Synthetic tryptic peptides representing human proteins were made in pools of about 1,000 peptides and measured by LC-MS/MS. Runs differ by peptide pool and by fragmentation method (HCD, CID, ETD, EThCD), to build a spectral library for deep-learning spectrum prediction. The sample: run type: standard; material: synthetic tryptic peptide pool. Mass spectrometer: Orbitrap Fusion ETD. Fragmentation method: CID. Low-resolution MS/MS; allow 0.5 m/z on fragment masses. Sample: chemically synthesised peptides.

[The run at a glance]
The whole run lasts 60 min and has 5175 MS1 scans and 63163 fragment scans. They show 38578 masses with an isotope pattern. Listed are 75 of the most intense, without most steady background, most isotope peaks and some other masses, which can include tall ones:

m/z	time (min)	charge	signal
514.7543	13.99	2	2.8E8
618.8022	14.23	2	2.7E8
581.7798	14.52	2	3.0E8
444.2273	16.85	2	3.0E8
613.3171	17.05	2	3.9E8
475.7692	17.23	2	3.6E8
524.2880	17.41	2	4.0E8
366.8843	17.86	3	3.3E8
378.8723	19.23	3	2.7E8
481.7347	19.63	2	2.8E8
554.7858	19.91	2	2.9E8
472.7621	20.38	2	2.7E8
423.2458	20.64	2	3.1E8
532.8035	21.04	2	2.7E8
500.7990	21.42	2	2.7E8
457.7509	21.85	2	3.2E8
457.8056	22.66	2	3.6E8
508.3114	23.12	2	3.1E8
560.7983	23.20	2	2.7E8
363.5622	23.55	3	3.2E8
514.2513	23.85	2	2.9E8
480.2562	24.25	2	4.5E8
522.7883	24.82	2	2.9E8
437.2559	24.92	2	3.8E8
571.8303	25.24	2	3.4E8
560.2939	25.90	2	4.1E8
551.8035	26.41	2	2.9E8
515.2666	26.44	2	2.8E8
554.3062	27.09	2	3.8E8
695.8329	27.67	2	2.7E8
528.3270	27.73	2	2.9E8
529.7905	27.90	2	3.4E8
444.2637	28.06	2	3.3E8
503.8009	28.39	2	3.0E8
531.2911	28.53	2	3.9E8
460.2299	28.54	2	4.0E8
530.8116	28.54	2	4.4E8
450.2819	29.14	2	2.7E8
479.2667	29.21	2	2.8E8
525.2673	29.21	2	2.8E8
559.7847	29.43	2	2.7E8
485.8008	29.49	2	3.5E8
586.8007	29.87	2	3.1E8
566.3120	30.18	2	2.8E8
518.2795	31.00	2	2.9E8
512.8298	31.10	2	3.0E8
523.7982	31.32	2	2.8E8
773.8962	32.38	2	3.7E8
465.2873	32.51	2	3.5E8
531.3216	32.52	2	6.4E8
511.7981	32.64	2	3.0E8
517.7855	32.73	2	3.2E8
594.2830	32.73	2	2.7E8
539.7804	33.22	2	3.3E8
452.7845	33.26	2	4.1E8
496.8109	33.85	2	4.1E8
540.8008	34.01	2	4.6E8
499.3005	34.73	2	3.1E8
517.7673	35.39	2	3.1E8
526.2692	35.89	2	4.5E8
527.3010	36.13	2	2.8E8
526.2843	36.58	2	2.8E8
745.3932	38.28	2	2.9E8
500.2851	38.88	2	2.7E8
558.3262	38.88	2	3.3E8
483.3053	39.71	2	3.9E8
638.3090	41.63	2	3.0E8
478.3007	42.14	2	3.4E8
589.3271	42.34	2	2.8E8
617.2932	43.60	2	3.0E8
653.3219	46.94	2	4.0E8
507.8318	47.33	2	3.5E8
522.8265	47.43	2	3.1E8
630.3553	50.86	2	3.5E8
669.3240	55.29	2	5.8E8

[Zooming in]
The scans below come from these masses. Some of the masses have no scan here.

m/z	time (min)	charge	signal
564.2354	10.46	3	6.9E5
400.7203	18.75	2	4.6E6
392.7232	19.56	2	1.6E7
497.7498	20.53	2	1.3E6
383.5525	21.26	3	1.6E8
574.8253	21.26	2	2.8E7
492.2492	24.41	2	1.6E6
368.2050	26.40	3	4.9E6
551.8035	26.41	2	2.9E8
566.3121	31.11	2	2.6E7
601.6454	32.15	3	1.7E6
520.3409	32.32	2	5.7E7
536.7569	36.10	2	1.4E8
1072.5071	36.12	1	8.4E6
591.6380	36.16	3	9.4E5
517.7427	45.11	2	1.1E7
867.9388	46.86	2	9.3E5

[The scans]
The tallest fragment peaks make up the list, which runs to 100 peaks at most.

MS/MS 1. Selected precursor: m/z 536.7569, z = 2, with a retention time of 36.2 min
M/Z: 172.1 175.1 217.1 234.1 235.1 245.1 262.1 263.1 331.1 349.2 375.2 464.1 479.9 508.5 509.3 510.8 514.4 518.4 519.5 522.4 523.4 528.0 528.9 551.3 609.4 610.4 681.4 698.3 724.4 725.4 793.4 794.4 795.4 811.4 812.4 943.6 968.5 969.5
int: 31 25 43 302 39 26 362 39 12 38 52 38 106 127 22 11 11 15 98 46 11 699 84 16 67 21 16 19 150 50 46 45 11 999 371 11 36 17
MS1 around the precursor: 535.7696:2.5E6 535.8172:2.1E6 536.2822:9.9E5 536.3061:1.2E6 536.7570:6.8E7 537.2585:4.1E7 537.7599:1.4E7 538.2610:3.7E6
Shortlist:
- NFSDSFLSR 99%
Interpreted peaks: {"175.1": "y_1", "234.1": "a_2", "262.1": "y_2 or b_2", "331.1": "b_3-H2O", "349.2": "b_3", "375.2": "y_3", "464.1": "b_4", "479.9": "y_8++", "522.4": "y_4", "523.4": "y_4 isotope", "528.0": "precursor-H2O++", "551.3": "b_5", "609.4": "y_5", "610.4": "y_5 isotope", "698.3": "b_6", "724.4": "y_6", "725.4": "y_6 isotope", "811.4": "y_7", "812.4": "y_7 isotope"}

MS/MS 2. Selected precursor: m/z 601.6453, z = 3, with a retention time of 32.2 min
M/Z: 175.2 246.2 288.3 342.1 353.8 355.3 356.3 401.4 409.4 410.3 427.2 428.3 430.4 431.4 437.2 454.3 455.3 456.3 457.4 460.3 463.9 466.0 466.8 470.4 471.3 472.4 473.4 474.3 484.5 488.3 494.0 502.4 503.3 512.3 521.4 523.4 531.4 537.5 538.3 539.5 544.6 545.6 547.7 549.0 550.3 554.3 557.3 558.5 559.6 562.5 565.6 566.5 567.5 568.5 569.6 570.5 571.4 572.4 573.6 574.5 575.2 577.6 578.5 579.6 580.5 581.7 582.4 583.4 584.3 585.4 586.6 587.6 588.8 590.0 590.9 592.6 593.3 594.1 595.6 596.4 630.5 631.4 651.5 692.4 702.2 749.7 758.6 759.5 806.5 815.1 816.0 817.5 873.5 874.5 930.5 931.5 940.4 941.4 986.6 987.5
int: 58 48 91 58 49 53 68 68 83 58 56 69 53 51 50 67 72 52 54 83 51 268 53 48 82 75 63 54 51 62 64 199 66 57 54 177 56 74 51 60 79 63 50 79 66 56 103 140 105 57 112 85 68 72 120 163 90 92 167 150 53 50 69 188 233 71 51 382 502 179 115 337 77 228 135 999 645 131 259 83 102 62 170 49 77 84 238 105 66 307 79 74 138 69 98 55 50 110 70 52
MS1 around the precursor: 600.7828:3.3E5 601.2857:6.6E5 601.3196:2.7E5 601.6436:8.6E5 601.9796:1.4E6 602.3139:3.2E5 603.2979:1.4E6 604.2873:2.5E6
Shortlist:
- YHYQPQLDQQTLIR 99%
Interpreted peaks: {"175.2": "y_1", "288.3": "y_2", "401.4": "y_3", "409.4": "b_6++", "466.0": "b_7++", "502.4": "y_4", "503.3": "y_4 isotope", "523.4": "b_8++", "587.6": "b_9++", "592.6": "b_4", "630.5": "y_5", "651.5": "b_10++", "749.7": "b_12-H2O++", "758.6": "y_6 or b_12++", "815.1": "b_13++", "817.5": "b_6", "873.5": "y_7", "874.5": "y_7 isotope", "930.5": "b_7", "931.5": "b_7 isotope", "986.6": "y_8", "987.5": "y_8 isotope"}

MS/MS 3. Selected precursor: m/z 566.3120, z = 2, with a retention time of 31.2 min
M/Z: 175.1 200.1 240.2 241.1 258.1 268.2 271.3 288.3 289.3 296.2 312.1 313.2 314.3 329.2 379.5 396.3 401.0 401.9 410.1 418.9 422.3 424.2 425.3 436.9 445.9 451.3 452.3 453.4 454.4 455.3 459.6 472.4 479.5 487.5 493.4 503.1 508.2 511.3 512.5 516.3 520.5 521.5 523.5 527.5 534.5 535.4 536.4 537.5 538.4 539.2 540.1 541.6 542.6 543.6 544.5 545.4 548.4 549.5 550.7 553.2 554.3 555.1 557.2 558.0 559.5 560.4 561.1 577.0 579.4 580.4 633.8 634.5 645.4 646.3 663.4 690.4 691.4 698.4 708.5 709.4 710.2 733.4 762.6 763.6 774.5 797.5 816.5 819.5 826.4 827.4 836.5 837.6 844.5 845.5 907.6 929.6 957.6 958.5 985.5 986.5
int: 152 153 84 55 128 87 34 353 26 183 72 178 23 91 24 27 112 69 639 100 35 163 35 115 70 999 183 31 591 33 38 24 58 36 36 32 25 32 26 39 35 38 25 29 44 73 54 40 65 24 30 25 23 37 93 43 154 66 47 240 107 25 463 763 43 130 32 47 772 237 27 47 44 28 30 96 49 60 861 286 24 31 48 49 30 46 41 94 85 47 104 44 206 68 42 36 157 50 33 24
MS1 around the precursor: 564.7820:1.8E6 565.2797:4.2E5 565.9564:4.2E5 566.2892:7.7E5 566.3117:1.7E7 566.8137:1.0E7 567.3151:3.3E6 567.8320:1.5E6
Shortlist:
- (-17.03)-QLAQEKYLR 99%
Interpreted peaks: {"175.1": "y_1", "268.2": "a_3", "288.3": "y_2", "296.2": "b_3", "396.3": "a_4", "418.9": "y_6++", "424.2": "b_4", "425.3": "b_4 isotope", "451.3": "y_3", "452.3": "y_3 isotope", "454.4": "y_7++", "535.4": "b_5-H2O", "553.2": "b_5", "554.3": "b_5 isotope", "557.2": "precursor-H2O++", "579.4": "y_4", "580.4": "y_4 isotope", "663.4": "b_6-H2O", "690.4": "y_5-H2O", "708.5": "y_5", "709.4": "y_5 isotope", "816.5": "a_7", "819.5": "y_6-NH3", "826.4": "b_7-H2O", "836.5": "y_6", "837.6": "y_6 isotope", "844.5": "b_7", "845.5": "b_7 isotope", "907.6": "y_7", "957.6": "b_8", "958.5": "b_8 isotope"}

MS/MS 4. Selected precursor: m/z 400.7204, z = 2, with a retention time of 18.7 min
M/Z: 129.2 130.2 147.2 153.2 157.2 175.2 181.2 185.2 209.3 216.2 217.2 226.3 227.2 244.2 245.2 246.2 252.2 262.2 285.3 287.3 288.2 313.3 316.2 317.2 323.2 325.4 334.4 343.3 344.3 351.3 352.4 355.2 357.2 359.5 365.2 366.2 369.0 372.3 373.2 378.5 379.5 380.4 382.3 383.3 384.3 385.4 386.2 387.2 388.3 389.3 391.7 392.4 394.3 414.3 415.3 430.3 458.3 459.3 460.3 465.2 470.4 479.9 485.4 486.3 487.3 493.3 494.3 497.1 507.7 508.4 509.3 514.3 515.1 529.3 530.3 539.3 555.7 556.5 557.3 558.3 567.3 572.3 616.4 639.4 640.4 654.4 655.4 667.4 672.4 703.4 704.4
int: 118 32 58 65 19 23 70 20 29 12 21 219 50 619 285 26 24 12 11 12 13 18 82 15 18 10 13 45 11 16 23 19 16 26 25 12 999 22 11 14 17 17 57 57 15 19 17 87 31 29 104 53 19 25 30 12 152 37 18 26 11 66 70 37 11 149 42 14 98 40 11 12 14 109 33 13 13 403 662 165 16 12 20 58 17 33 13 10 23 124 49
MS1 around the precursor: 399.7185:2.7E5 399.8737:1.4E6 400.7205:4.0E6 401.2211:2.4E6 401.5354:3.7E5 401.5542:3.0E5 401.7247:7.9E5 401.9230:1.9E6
Shortlist:
- PM(+15.99)AAAVPK 99%
Interpreted peaks: {"129.2": "y_1-H2O", "147.2": "y_1", "217.2": "a_2", "226.3": "y_2-H2O", "244.2": "y_2", "245.2": "b_2", "316.2": "b_3", "343.3": "y_3", "387.2": "b_4", "388.3": "b_4 isotope", "391.7": "precursor-H2O++", "414.3": "y_4", "458.3": "b_5", "459.3": "b_5 isotope", "485.4": "y_5", "529.3": "a_6", "556.5": "y_6", "557.3": "b_6", "558.3": "b_6 isotope", "654.4": "b_7", "655.4": "b_7 isotope", "703.4": "y_7", "704.4": "y_7 isotope"}

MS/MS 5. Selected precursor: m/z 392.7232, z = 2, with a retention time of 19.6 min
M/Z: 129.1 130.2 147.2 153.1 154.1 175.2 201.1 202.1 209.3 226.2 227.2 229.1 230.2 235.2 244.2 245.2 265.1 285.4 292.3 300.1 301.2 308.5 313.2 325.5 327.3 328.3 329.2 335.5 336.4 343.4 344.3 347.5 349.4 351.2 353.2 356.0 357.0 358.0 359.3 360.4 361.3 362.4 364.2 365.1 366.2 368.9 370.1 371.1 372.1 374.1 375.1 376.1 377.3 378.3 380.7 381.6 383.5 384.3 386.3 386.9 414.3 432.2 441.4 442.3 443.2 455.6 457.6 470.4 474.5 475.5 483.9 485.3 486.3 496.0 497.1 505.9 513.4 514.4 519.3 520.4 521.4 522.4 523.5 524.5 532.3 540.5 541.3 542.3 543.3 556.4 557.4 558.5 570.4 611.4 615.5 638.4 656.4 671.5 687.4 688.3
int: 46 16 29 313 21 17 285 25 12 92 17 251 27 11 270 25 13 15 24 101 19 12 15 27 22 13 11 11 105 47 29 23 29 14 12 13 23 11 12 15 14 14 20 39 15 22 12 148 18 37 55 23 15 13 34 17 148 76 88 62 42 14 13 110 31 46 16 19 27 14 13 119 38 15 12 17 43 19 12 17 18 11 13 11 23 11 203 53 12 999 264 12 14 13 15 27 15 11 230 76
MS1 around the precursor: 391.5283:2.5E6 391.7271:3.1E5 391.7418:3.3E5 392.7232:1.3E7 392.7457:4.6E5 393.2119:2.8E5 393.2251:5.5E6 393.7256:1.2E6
Relative to scan 4, the neutral mass is about 15.99 Da lighter. Shared peaks include that scan's y_1, y_2, y_3, y_4, y_5 and y_6. Moved by the same mass: that scan's b_2 to 229.1, b_3 to 300.1, b_4 to 371.1, b_5 to 442.3, b_6 to 541.3.
Shortlist:
- PMAAAVPK 99%
Interpreted peaks: {"129.1": "y_1-H2O", "147.2": "y_1", "201.1": "a_2", "226.2": "y_2-H2O", "229.1": "b_2", "244.2": "y_2", "300.1": "b_3", "343.4": "y_3", "371.1": "b_4", "372.1": "b_4 isotope", "414.3": "y_4", "442.3": "b_5", "443.2": "b_5 isotope", "485.3": "y_5", "486.3": "y_5 isotope", "541.3": "b_6", "542.3": "b_6 isotope", "556.4": "y_6", "557.4": "y_6 isotope", "638.4": "b_7", "687.4": "y_7", "688.3": "y_7 isotope"}

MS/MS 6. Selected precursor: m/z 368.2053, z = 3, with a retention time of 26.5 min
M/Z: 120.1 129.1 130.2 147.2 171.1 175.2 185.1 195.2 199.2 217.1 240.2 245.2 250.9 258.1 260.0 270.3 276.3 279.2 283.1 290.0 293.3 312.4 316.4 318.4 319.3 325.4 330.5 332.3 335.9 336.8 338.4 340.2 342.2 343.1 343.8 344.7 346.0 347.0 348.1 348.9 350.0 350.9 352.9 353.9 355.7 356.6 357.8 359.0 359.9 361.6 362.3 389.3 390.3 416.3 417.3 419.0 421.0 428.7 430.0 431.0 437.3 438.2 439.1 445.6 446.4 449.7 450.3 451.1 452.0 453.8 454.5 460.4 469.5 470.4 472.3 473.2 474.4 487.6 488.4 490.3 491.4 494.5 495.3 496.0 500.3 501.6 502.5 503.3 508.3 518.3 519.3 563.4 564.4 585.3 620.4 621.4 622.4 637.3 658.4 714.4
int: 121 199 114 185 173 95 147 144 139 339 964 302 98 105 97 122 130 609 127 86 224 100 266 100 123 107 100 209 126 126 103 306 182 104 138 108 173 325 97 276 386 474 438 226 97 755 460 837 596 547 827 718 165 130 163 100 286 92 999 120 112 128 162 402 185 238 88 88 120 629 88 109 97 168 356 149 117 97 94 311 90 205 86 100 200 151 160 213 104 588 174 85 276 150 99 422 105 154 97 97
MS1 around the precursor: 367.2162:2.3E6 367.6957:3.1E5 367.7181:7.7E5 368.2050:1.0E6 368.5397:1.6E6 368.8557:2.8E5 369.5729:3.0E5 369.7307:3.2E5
Shortlist:
- DEKVLELEK 99%
Interpreted peaks: {"147.2": "y_1", "217.1": "a_2", "245.2": "b_2", "276.3": "y_2", "293.3": "b_5++", "316.4": "y_5++", "362.3": "precursor-H2O+++", "389.3": "y_3", "390.3": "y_3 isotope", "430.0": "y_7++", "472.3": "b_4", "473.2": "b_4 isotope", "494.5": "y_8++", "518.3": "y_4", "519.3": "y_4 isotope", "585.3": "b_5", "714.4": "b_6"}

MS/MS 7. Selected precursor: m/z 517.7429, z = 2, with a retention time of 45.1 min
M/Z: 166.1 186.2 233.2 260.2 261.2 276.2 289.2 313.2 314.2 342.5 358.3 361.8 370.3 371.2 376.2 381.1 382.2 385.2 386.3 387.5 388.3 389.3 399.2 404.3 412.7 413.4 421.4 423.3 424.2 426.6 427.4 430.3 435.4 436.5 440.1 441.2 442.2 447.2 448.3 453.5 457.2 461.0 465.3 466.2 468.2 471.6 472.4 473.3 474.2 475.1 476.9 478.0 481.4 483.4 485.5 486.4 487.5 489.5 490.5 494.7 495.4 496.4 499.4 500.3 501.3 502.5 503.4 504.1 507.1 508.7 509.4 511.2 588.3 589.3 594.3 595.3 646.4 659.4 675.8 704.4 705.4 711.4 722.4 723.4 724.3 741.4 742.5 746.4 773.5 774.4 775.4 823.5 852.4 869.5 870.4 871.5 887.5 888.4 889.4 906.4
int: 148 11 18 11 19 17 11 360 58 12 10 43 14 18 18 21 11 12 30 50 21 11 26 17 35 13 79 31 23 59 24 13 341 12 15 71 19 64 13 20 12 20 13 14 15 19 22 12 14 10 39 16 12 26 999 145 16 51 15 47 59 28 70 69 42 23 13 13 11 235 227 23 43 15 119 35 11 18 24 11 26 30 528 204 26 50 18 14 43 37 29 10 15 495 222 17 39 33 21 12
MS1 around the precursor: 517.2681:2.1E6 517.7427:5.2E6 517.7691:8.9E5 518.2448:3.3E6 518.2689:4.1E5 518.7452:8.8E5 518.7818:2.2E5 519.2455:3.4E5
Shortlist:
- KC(+57.02)SAFQFF 99%
Interpreted peaks: {"166.1": "y_1", "313.2": "y_2", "423.3": "y_3-H2O", "435.4": "b_7++", "441.2": "y_3", "442.2": "y_3 isotope", "447.2": "b_4", "448.3": "b_4 isotope", "508.7": "precursor-H2O++", "588.3": "y_4", "589.3": "y_4 isotope", "594.3": "b_5", "595.3": "b_5 isotope", "705.4": "b_6-NH3", "722.4": "b_6", "723.4": "b_6 isotope", "869.5": "b_7", "870.4": "b_7 isotope"}

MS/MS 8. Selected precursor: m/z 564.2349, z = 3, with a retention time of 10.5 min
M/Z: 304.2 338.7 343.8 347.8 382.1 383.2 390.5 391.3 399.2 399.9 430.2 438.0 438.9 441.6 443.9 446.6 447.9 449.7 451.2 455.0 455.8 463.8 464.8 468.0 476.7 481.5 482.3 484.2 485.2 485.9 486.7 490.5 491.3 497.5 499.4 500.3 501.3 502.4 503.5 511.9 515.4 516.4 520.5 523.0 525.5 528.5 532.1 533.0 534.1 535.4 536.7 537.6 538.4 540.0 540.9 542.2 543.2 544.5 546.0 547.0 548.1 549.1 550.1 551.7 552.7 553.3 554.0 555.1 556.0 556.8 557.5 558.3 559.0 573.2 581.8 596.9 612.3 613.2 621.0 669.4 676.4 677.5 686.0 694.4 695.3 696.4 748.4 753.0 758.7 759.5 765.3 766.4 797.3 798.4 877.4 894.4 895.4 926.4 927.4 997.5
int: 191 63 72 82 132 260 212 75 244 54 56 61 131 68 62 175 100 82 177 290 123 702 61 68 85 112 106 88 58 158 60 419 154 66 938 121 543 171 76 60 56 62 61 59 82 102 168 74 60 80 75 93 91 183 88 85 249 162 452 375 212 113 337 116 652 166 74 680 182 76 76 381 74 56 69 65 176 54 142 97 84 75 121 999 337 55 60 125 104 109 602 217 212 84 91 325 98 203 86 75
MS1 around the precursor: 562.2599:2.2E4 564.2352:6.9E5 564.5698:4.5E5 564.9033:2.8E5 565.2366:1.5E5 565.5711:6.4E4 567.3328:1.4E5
Shortlist:
- SVHC(+57.02)QGQEAENM(+15.99)ER 99%
Interpreted peaks: {"304.2": "y_2", "383.2": "y_6++", "399.2": "b_7++", "447.9": "y_7++", "451.2": "y_3", "463.8": "b_8++", "484.2": "b_4", "499.4": "b_9++", "511.9": "y_8++", "558.3": "precursor-H2O+++", "612.3": "b_5", "613.2": "b_5 isotope", "621.0": "b_11++", "694.4": "y_5 or b_12++", "753.0": "y_12++", "758.7": "b_13++", "765.3": "y_6", "766.4": "y_6 isotope", "797.3": "b_7", "798.4": "b_7 isotope", "894.4": "y_7", "895.4": "y_7 isotope", "926.4": "b_8", "927.4": "b_8 isotope", "997.5": "b_9"}

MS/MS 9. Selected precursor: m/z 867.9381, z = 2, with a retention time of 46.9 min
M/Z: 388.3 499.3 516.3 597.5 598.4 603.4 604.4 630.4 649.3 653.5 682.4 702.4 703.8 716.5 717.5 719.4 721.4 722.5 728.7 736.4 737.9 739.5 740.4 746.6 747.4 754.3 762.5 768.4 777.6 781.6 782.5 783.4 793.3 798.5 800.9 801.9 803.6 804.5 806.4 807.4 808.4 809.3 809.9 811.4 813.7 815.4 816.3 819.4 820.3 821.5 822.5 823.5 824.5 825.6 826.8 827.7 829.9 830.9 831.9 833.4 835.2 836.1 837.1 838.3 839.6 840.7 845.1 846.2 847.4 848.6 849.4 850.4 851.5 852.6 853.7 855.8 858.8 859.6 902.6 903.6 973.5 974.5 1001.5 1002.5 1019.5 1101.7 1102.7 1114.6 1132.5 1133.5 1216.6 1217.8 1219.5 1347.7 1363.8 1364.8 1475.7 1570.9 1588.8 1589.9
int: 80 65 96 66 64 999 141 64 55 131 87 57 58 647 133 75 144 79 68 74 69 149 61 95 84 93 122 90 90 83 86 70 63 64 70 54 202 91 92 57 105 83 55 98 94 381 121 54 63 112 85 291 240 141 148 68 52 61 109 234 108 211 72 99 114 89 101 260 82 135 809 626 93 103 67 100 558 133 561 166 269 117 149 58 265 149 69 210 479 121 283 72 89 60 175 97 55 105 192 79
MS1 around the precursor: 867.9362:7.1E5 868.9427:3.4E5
Shortlist:
- ELEFDQAWISQQIK 99%
Interpreted peaks: {"388.3": "y_3", "499.3": "y_4-NH3", "516.3": "y_4", "603.4": "y_5", "604.4": "y_5 isotope", "682.4": "y_11++", "716.5": "y_6", "717.5": "y_6 isotope", "737.9": "y_12-H2O++", "762.5": "b_6", "803.6": "y_13++", "815.4": "b_7-H2O", "816.3": "b_7-H2O isotope", "833.4": "b_7", "858.8": "precursor-H2O++", "902.6": "y_7", "903.6": "y_7 isotope", "973.5": "y_8", "974.5": "y_8 isotope", "1001.5": "b_8-H2O", "1019.5": "b_8", "1101.7": "y_9", "1102.7": "y_9 isotope", "1114.6": "b_9-H2O", "1132.5": "b_9", "1133.5": "b_9 isotope", "1216.6": "y_10", "1217.8": "y_10 isotope", "1219.5": "b_10", "1347.7": "b_11", "1363.8": "y_11", "1364.8": "y_11 isotope", "1570.9": "b_13-H2O", "1588.8": "b_13", "1589.9": "b_13 isotope"}

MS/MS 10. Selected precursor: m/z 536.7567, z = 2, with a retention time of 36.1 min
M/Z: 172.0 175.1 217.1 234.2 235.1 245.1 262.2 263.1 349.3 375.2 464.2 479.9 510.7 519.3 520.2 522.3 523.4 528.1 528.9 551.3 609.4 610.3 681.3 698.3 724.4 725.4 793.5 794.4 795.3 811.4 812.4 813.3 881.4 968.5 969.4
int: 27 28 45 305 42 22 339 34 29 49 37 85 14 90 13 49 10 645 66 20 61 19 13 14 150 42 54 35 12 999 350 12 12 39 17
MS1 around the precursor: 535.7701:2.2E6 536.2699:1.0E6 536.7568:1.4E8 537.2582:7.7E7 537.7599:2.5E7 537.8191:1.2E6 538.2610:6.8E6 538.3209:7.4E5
The same precursor as scan 1 and at about the same time. Recurring here: that scan's b_6, y_1, y_3, y_4, y_5, y_6, y_7 and y_8++.
Shortlist:
- NFSDSFLSR 99%
Interpreted peaks: {"175.1": "y_1", "234.2": "a_2", "245.1": "b_2-NH3", "262.2": "y_2 or b_2", "349.3": "b_3", "375.2": "y_3", "464.2": "b_4", "479.9": "y_8++", "522.3": "y_4", "523.4": "y_4 isotope", "528.1": "precursor-H2O++", "551.3": "b_5", "609.4": "y_5", "610.3": "y_5 isotope", "681.3": "b_6-NH3", "698.3": "b_6", "724.4": "y_6", "725.4": "y_6 isotope", "811.4": "y_7", "812.4": "y_7 isotope", "881.4": "b_8-NH3"}

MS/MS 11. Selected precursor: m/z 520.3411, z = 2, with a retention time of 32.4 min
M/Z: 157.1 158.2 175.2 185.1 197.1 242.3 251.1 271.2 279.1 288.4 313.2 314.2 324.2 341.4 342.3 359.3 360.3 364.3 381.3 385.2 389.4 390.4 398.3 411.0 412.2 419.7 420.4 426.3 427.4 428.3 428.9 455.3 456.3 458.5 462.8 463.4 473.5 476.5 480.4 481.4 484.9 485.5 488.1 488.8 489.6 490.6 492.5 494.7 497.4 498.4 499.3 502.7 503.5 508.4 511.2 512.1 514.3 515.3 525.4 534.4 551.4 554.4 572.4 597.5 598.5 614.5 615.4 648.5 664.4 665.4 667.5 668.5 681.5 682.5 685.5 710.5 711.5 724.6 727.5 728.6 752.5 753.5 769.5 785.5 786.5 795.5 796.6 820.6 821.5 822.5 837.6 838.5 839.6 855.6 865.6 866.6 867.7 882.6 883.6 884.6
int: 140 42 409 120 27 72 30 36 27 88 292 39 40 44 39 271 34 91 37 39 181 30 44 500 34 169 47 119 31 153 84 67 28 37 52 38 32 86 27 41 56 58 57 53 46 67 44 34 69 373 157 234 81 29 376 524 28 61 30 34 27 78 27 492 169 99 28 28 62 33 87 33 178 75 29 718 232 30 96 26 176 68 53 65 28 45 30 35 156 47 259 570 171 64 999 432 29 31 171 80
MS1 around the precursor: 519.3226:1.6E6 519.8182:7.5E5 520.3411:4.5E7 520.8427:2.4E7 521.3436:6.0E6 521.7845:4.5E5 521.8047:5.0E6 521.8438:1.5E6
Shortlist:
- ALQLVRALR 99%
Interpreted peaks: {"157.1": "y_1-H2O or a_2", "175.2": "y_1", "185.1": "b_2", "271.2": "y_2-NH3", "288.4": "y_2", "313.2": "b_3", "359.3": "y_3", "360.3": "y_3 isotope", "364.3": "y_6++", "426.3": "b_4", "427.4": "b_4 isotope", "428.3": "y_7++", "498.4": "y_4-NH3", "499.3": "y_4-NH3 isotope", "508.4": "b_5-NH3", "511.2": "precursor-H2O++", "515.3": "y_4", "525.4": "b_5", "597.5": "y_5-NH3", "598.5": "y_5-NH3 isotope", "614.5": "y_5", "615.4": "y_5 isotope", "681.5": "b_6", "682.5": "b_6 isotope", "710.5": "y_6-NH3", "711.5": "y_6-NH3 isotope", "727.5": "y_6", "728.6": "y_6 isotope", "752.5": "b_7", "753.5": "b_7 isotope", "837.6": "a_8 or y_7-H2O", "838.5": "y_7-NH3", "839.6": "y_7-NH3 isotope", "855.6": "y_7", "865.6": "b_8", "866.6": "b_8 isotope"}

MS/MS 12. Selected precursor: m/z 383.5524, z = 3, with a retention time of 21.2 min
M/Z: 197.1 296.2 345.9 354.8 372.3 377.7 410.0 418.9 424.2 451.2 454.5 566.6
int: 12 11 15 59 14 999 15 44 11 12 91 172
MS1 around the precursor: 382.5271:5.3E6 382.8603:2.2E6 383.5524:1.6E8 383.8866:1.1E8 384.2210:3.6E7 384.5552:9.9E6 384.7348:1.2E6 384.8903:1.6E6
Shortlist:
- QLAQEKYLR 99%
Interpreted peaks: {"354.8": "y_5++", "377.7": "precursor-H2O+++", "418.9": "y_6++", "454.5": "y_7++"}

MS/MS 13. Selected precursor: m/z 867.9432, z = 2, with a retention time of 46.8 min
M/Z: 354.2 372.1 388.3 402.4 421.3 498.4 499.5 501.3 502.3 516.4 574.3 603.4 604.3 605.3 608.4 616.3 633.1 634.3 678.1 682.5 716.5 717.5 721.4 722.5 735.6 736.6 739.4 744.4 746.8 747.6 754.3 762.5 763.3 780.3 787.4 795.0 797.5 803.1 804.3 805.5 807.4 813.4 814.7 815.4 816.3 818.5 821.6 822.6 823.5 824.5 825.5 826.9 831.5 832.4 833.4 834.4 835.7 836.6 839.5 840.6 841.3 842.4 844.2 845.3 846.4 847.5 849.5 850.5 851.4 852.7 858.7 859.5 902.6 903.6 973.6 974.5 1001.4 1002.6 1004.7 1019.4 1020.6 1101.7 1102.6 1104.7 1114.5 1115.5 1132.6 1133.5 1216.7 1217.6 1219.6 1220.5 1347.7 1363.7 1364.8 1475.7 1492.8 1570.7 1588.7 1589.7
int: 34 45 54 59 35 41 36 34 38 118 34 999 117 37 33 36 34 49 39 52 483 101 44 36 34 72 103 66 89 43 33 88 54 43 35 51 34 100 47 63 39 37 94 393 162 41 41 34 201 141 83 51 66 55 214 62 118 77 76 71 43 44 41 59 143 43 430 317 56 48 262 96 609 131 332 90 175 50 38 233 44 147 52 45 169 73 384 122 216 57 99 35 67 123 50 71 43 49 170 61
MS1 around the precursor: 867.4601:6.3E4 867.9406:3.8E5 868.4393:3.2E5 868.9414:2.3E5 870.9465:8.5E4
The same precursor as scan 9 and at about the same time. Shared peaks include that scan's y_5, y_6, y_7, y_8, y_9, y_10, y_11 and y_11++.
Shortlist:
- ELEFDQAWISQQIK 99%
Interpreted peaks: {"354.2": "b_3-H2O", "372.1": "b_3", "388.3": "y_3", "498.4": "y_4-H2O", "501.3": "b_4-H2O", "516.4": "y_4", "603.4": "y_5", "604.3": "y_5 isotope", "616.3": "b_5-H2O", "634.3": "b_5", "682.5": "y_11++", "716.5": "y_6", "717.5": "y_6 isotope", "744.4": "b_6-H2O", "746.8": "y_12++", "762.5": "b_6", "763.3": "b_6 isotope", "815.4": "b_7-H2O", "833.4": "b_7", "834.4": "b_7 isotope", "902.6": "y_7", "903.6": "y_7 isotope", "973.6": "y_8", "974.5": "y_8 isotope", "1001.4": "b_8-H2O", "1019.4": "b_8", "1020.6": "b_8 isotope", "1101.7": "y_9", "1102.6": "y_9 isotope", "1114.5": "b_9-H2O", "1132.6": "b_9", "1133.5": "b_9 isotope", "1216.7": "y_10", "1217.6": "y_10 isotope", "1219.6": "b_10", "1220.5": "b_10 isotope", "1347.7": "b_11", "1363.7": "y_11", "1364.8": "y_11 isotope", "1492.8": "y_12", "1570.7": "b_13-H2O", "1588.7": "b_13", "1589.7": "b_13 isotope"}

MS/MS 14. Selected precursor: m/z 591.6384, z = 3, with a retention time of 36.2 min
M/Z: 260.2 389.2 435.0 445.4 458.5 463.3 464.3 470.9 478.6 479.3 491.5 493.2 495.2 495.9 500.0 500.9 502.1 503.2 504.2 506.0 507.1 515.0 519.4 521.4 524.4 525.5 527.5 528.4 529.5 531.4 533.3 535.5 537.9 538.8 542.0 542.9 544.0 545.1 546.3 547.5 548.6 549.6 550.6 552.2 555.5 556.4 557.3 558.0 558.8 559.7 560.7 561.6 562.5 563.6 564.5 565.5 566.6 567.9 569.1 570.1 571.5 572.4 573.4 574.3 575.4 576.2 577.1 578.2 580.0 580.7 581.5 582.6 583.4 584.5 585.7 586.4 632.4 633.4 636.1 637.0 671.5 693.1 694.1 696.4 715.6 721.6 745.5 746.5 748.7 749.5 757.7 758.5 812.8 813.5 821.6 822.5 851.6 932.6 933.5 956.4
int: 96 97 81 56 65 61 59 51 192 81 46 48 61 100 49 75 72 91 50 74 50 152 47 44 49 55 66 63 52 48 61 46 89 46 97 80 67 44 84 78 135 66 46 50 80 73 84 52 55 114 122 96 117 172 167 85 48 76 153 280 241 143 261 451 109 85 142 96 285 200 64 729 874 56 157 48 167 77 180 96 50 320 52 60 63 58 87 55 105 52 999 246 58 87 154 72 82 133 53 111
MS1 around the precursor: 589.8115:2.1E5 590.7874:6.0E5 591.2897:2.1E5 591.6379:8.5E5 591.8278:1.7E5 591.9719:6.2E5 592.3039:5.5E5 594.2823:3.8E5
Shortlist:
- MQELEQRLLEAEQR 80%
Interpreted peaks: {"260.2": "b_2", "389.2": "b_3", "503.2": "y_4", "515.0": "b_8++", "571.5": "b_9++", "585.7": "precursor-H2O+++", "632.4": "y_5", "633.4": "y_5 isotope", "636.1": "b_10++", "693.1": "y_11++", "745.5": "y_6", "746.5": "y_6 isotope", "757.7": "y_12++", "821.6": "y_13++"}

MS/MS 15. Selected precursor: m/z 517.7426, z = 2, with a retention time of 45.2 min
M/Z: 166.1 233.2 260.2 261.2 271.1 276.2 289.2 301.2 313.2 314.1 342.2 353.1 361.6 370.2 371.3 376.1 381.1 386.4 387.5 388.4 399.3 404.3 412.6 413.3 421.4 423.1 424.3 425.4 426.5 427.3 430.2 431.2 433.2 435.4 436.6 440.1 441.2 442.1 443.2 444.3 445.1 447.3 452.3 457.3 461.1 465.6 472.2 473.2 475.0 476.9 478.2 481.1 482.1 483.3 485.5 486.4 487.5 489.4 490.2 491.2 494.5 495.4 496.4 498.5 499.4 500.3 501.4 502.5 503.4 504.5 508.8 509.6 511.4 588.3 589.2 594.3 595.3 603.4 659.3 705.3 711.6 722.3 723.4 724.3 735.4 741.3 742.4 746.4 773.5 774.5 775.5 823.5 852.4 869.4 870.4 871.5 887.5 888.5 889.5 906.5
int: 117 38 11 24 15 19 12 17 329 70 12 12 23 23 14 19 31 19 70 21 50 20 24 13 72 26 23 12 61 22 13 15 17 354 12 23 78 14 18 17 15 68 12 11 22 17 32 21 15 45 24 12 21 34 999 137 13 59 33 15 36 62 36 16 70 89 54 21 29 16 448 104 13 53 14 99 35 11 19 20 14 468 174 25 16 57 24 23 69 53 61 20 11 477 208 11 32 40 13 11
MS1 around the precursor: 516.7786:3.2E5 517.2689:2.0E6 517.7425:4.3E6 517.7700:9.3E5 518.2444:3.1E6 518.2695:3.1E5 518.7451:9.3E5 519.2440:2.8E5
Same precursor as scan 7 and at about the same time. Shared peaks include that scan's b_5, b_6, b_7, b_7++, y_1, y_2, y_3 and y_4.
Shortlist:
- KC(+57.02)SAFQFF 99%
Interpreted peaks: {"166.1": "y_1", "261.2": "a_2", "313.2": "y_2", "435.4": "b_7++", "441.2": "y_3", "442.1": "y_3 isotope", "447.3": "b_4", "508.8": "precursor-H2O++", "588.3": "y_4", "589.2": "y_4 isotope", "594.3": "b_5", "595.3": "b_5 isotope", "722.3": "b_6", "723.4": "b_6 isotope", "746.4": "y_6", "869.4": "b_7", "870.4": "b_7 isotope"}

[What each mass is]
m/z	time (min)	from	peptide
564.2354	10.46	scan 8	SVHC(+57.02)QGQEAENM(+15.99)ER
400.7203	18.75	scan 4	PM(+15.99)AAAVPK
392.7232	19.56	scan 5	PMAAAVPK
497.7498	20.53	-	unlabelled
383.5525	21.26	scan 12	QLAQEKYLR
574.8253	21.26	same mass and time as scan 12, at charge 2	QLAQEKYLR
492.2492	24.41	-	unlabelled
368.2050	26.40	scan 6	DEKVLELEK
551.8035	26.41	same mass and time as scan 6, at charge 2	DEKVLELEK
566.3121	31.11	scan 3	(-17.03)-QLAQEKYLR
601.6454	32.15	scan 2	YHYQPQLDQQTLIR
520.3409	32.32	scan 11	ALQLVRALR
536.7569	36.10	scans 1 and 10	NFSDSFLSR
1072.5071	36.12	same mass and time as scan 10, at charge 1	NFSDSFLSR
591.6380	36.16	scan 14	MQELEQRLLEAEQR (uncertain)
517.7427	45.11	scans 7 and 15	KC(+57.02)SAFQFF
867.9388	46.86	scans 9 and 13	ELEFDQAWISQQIK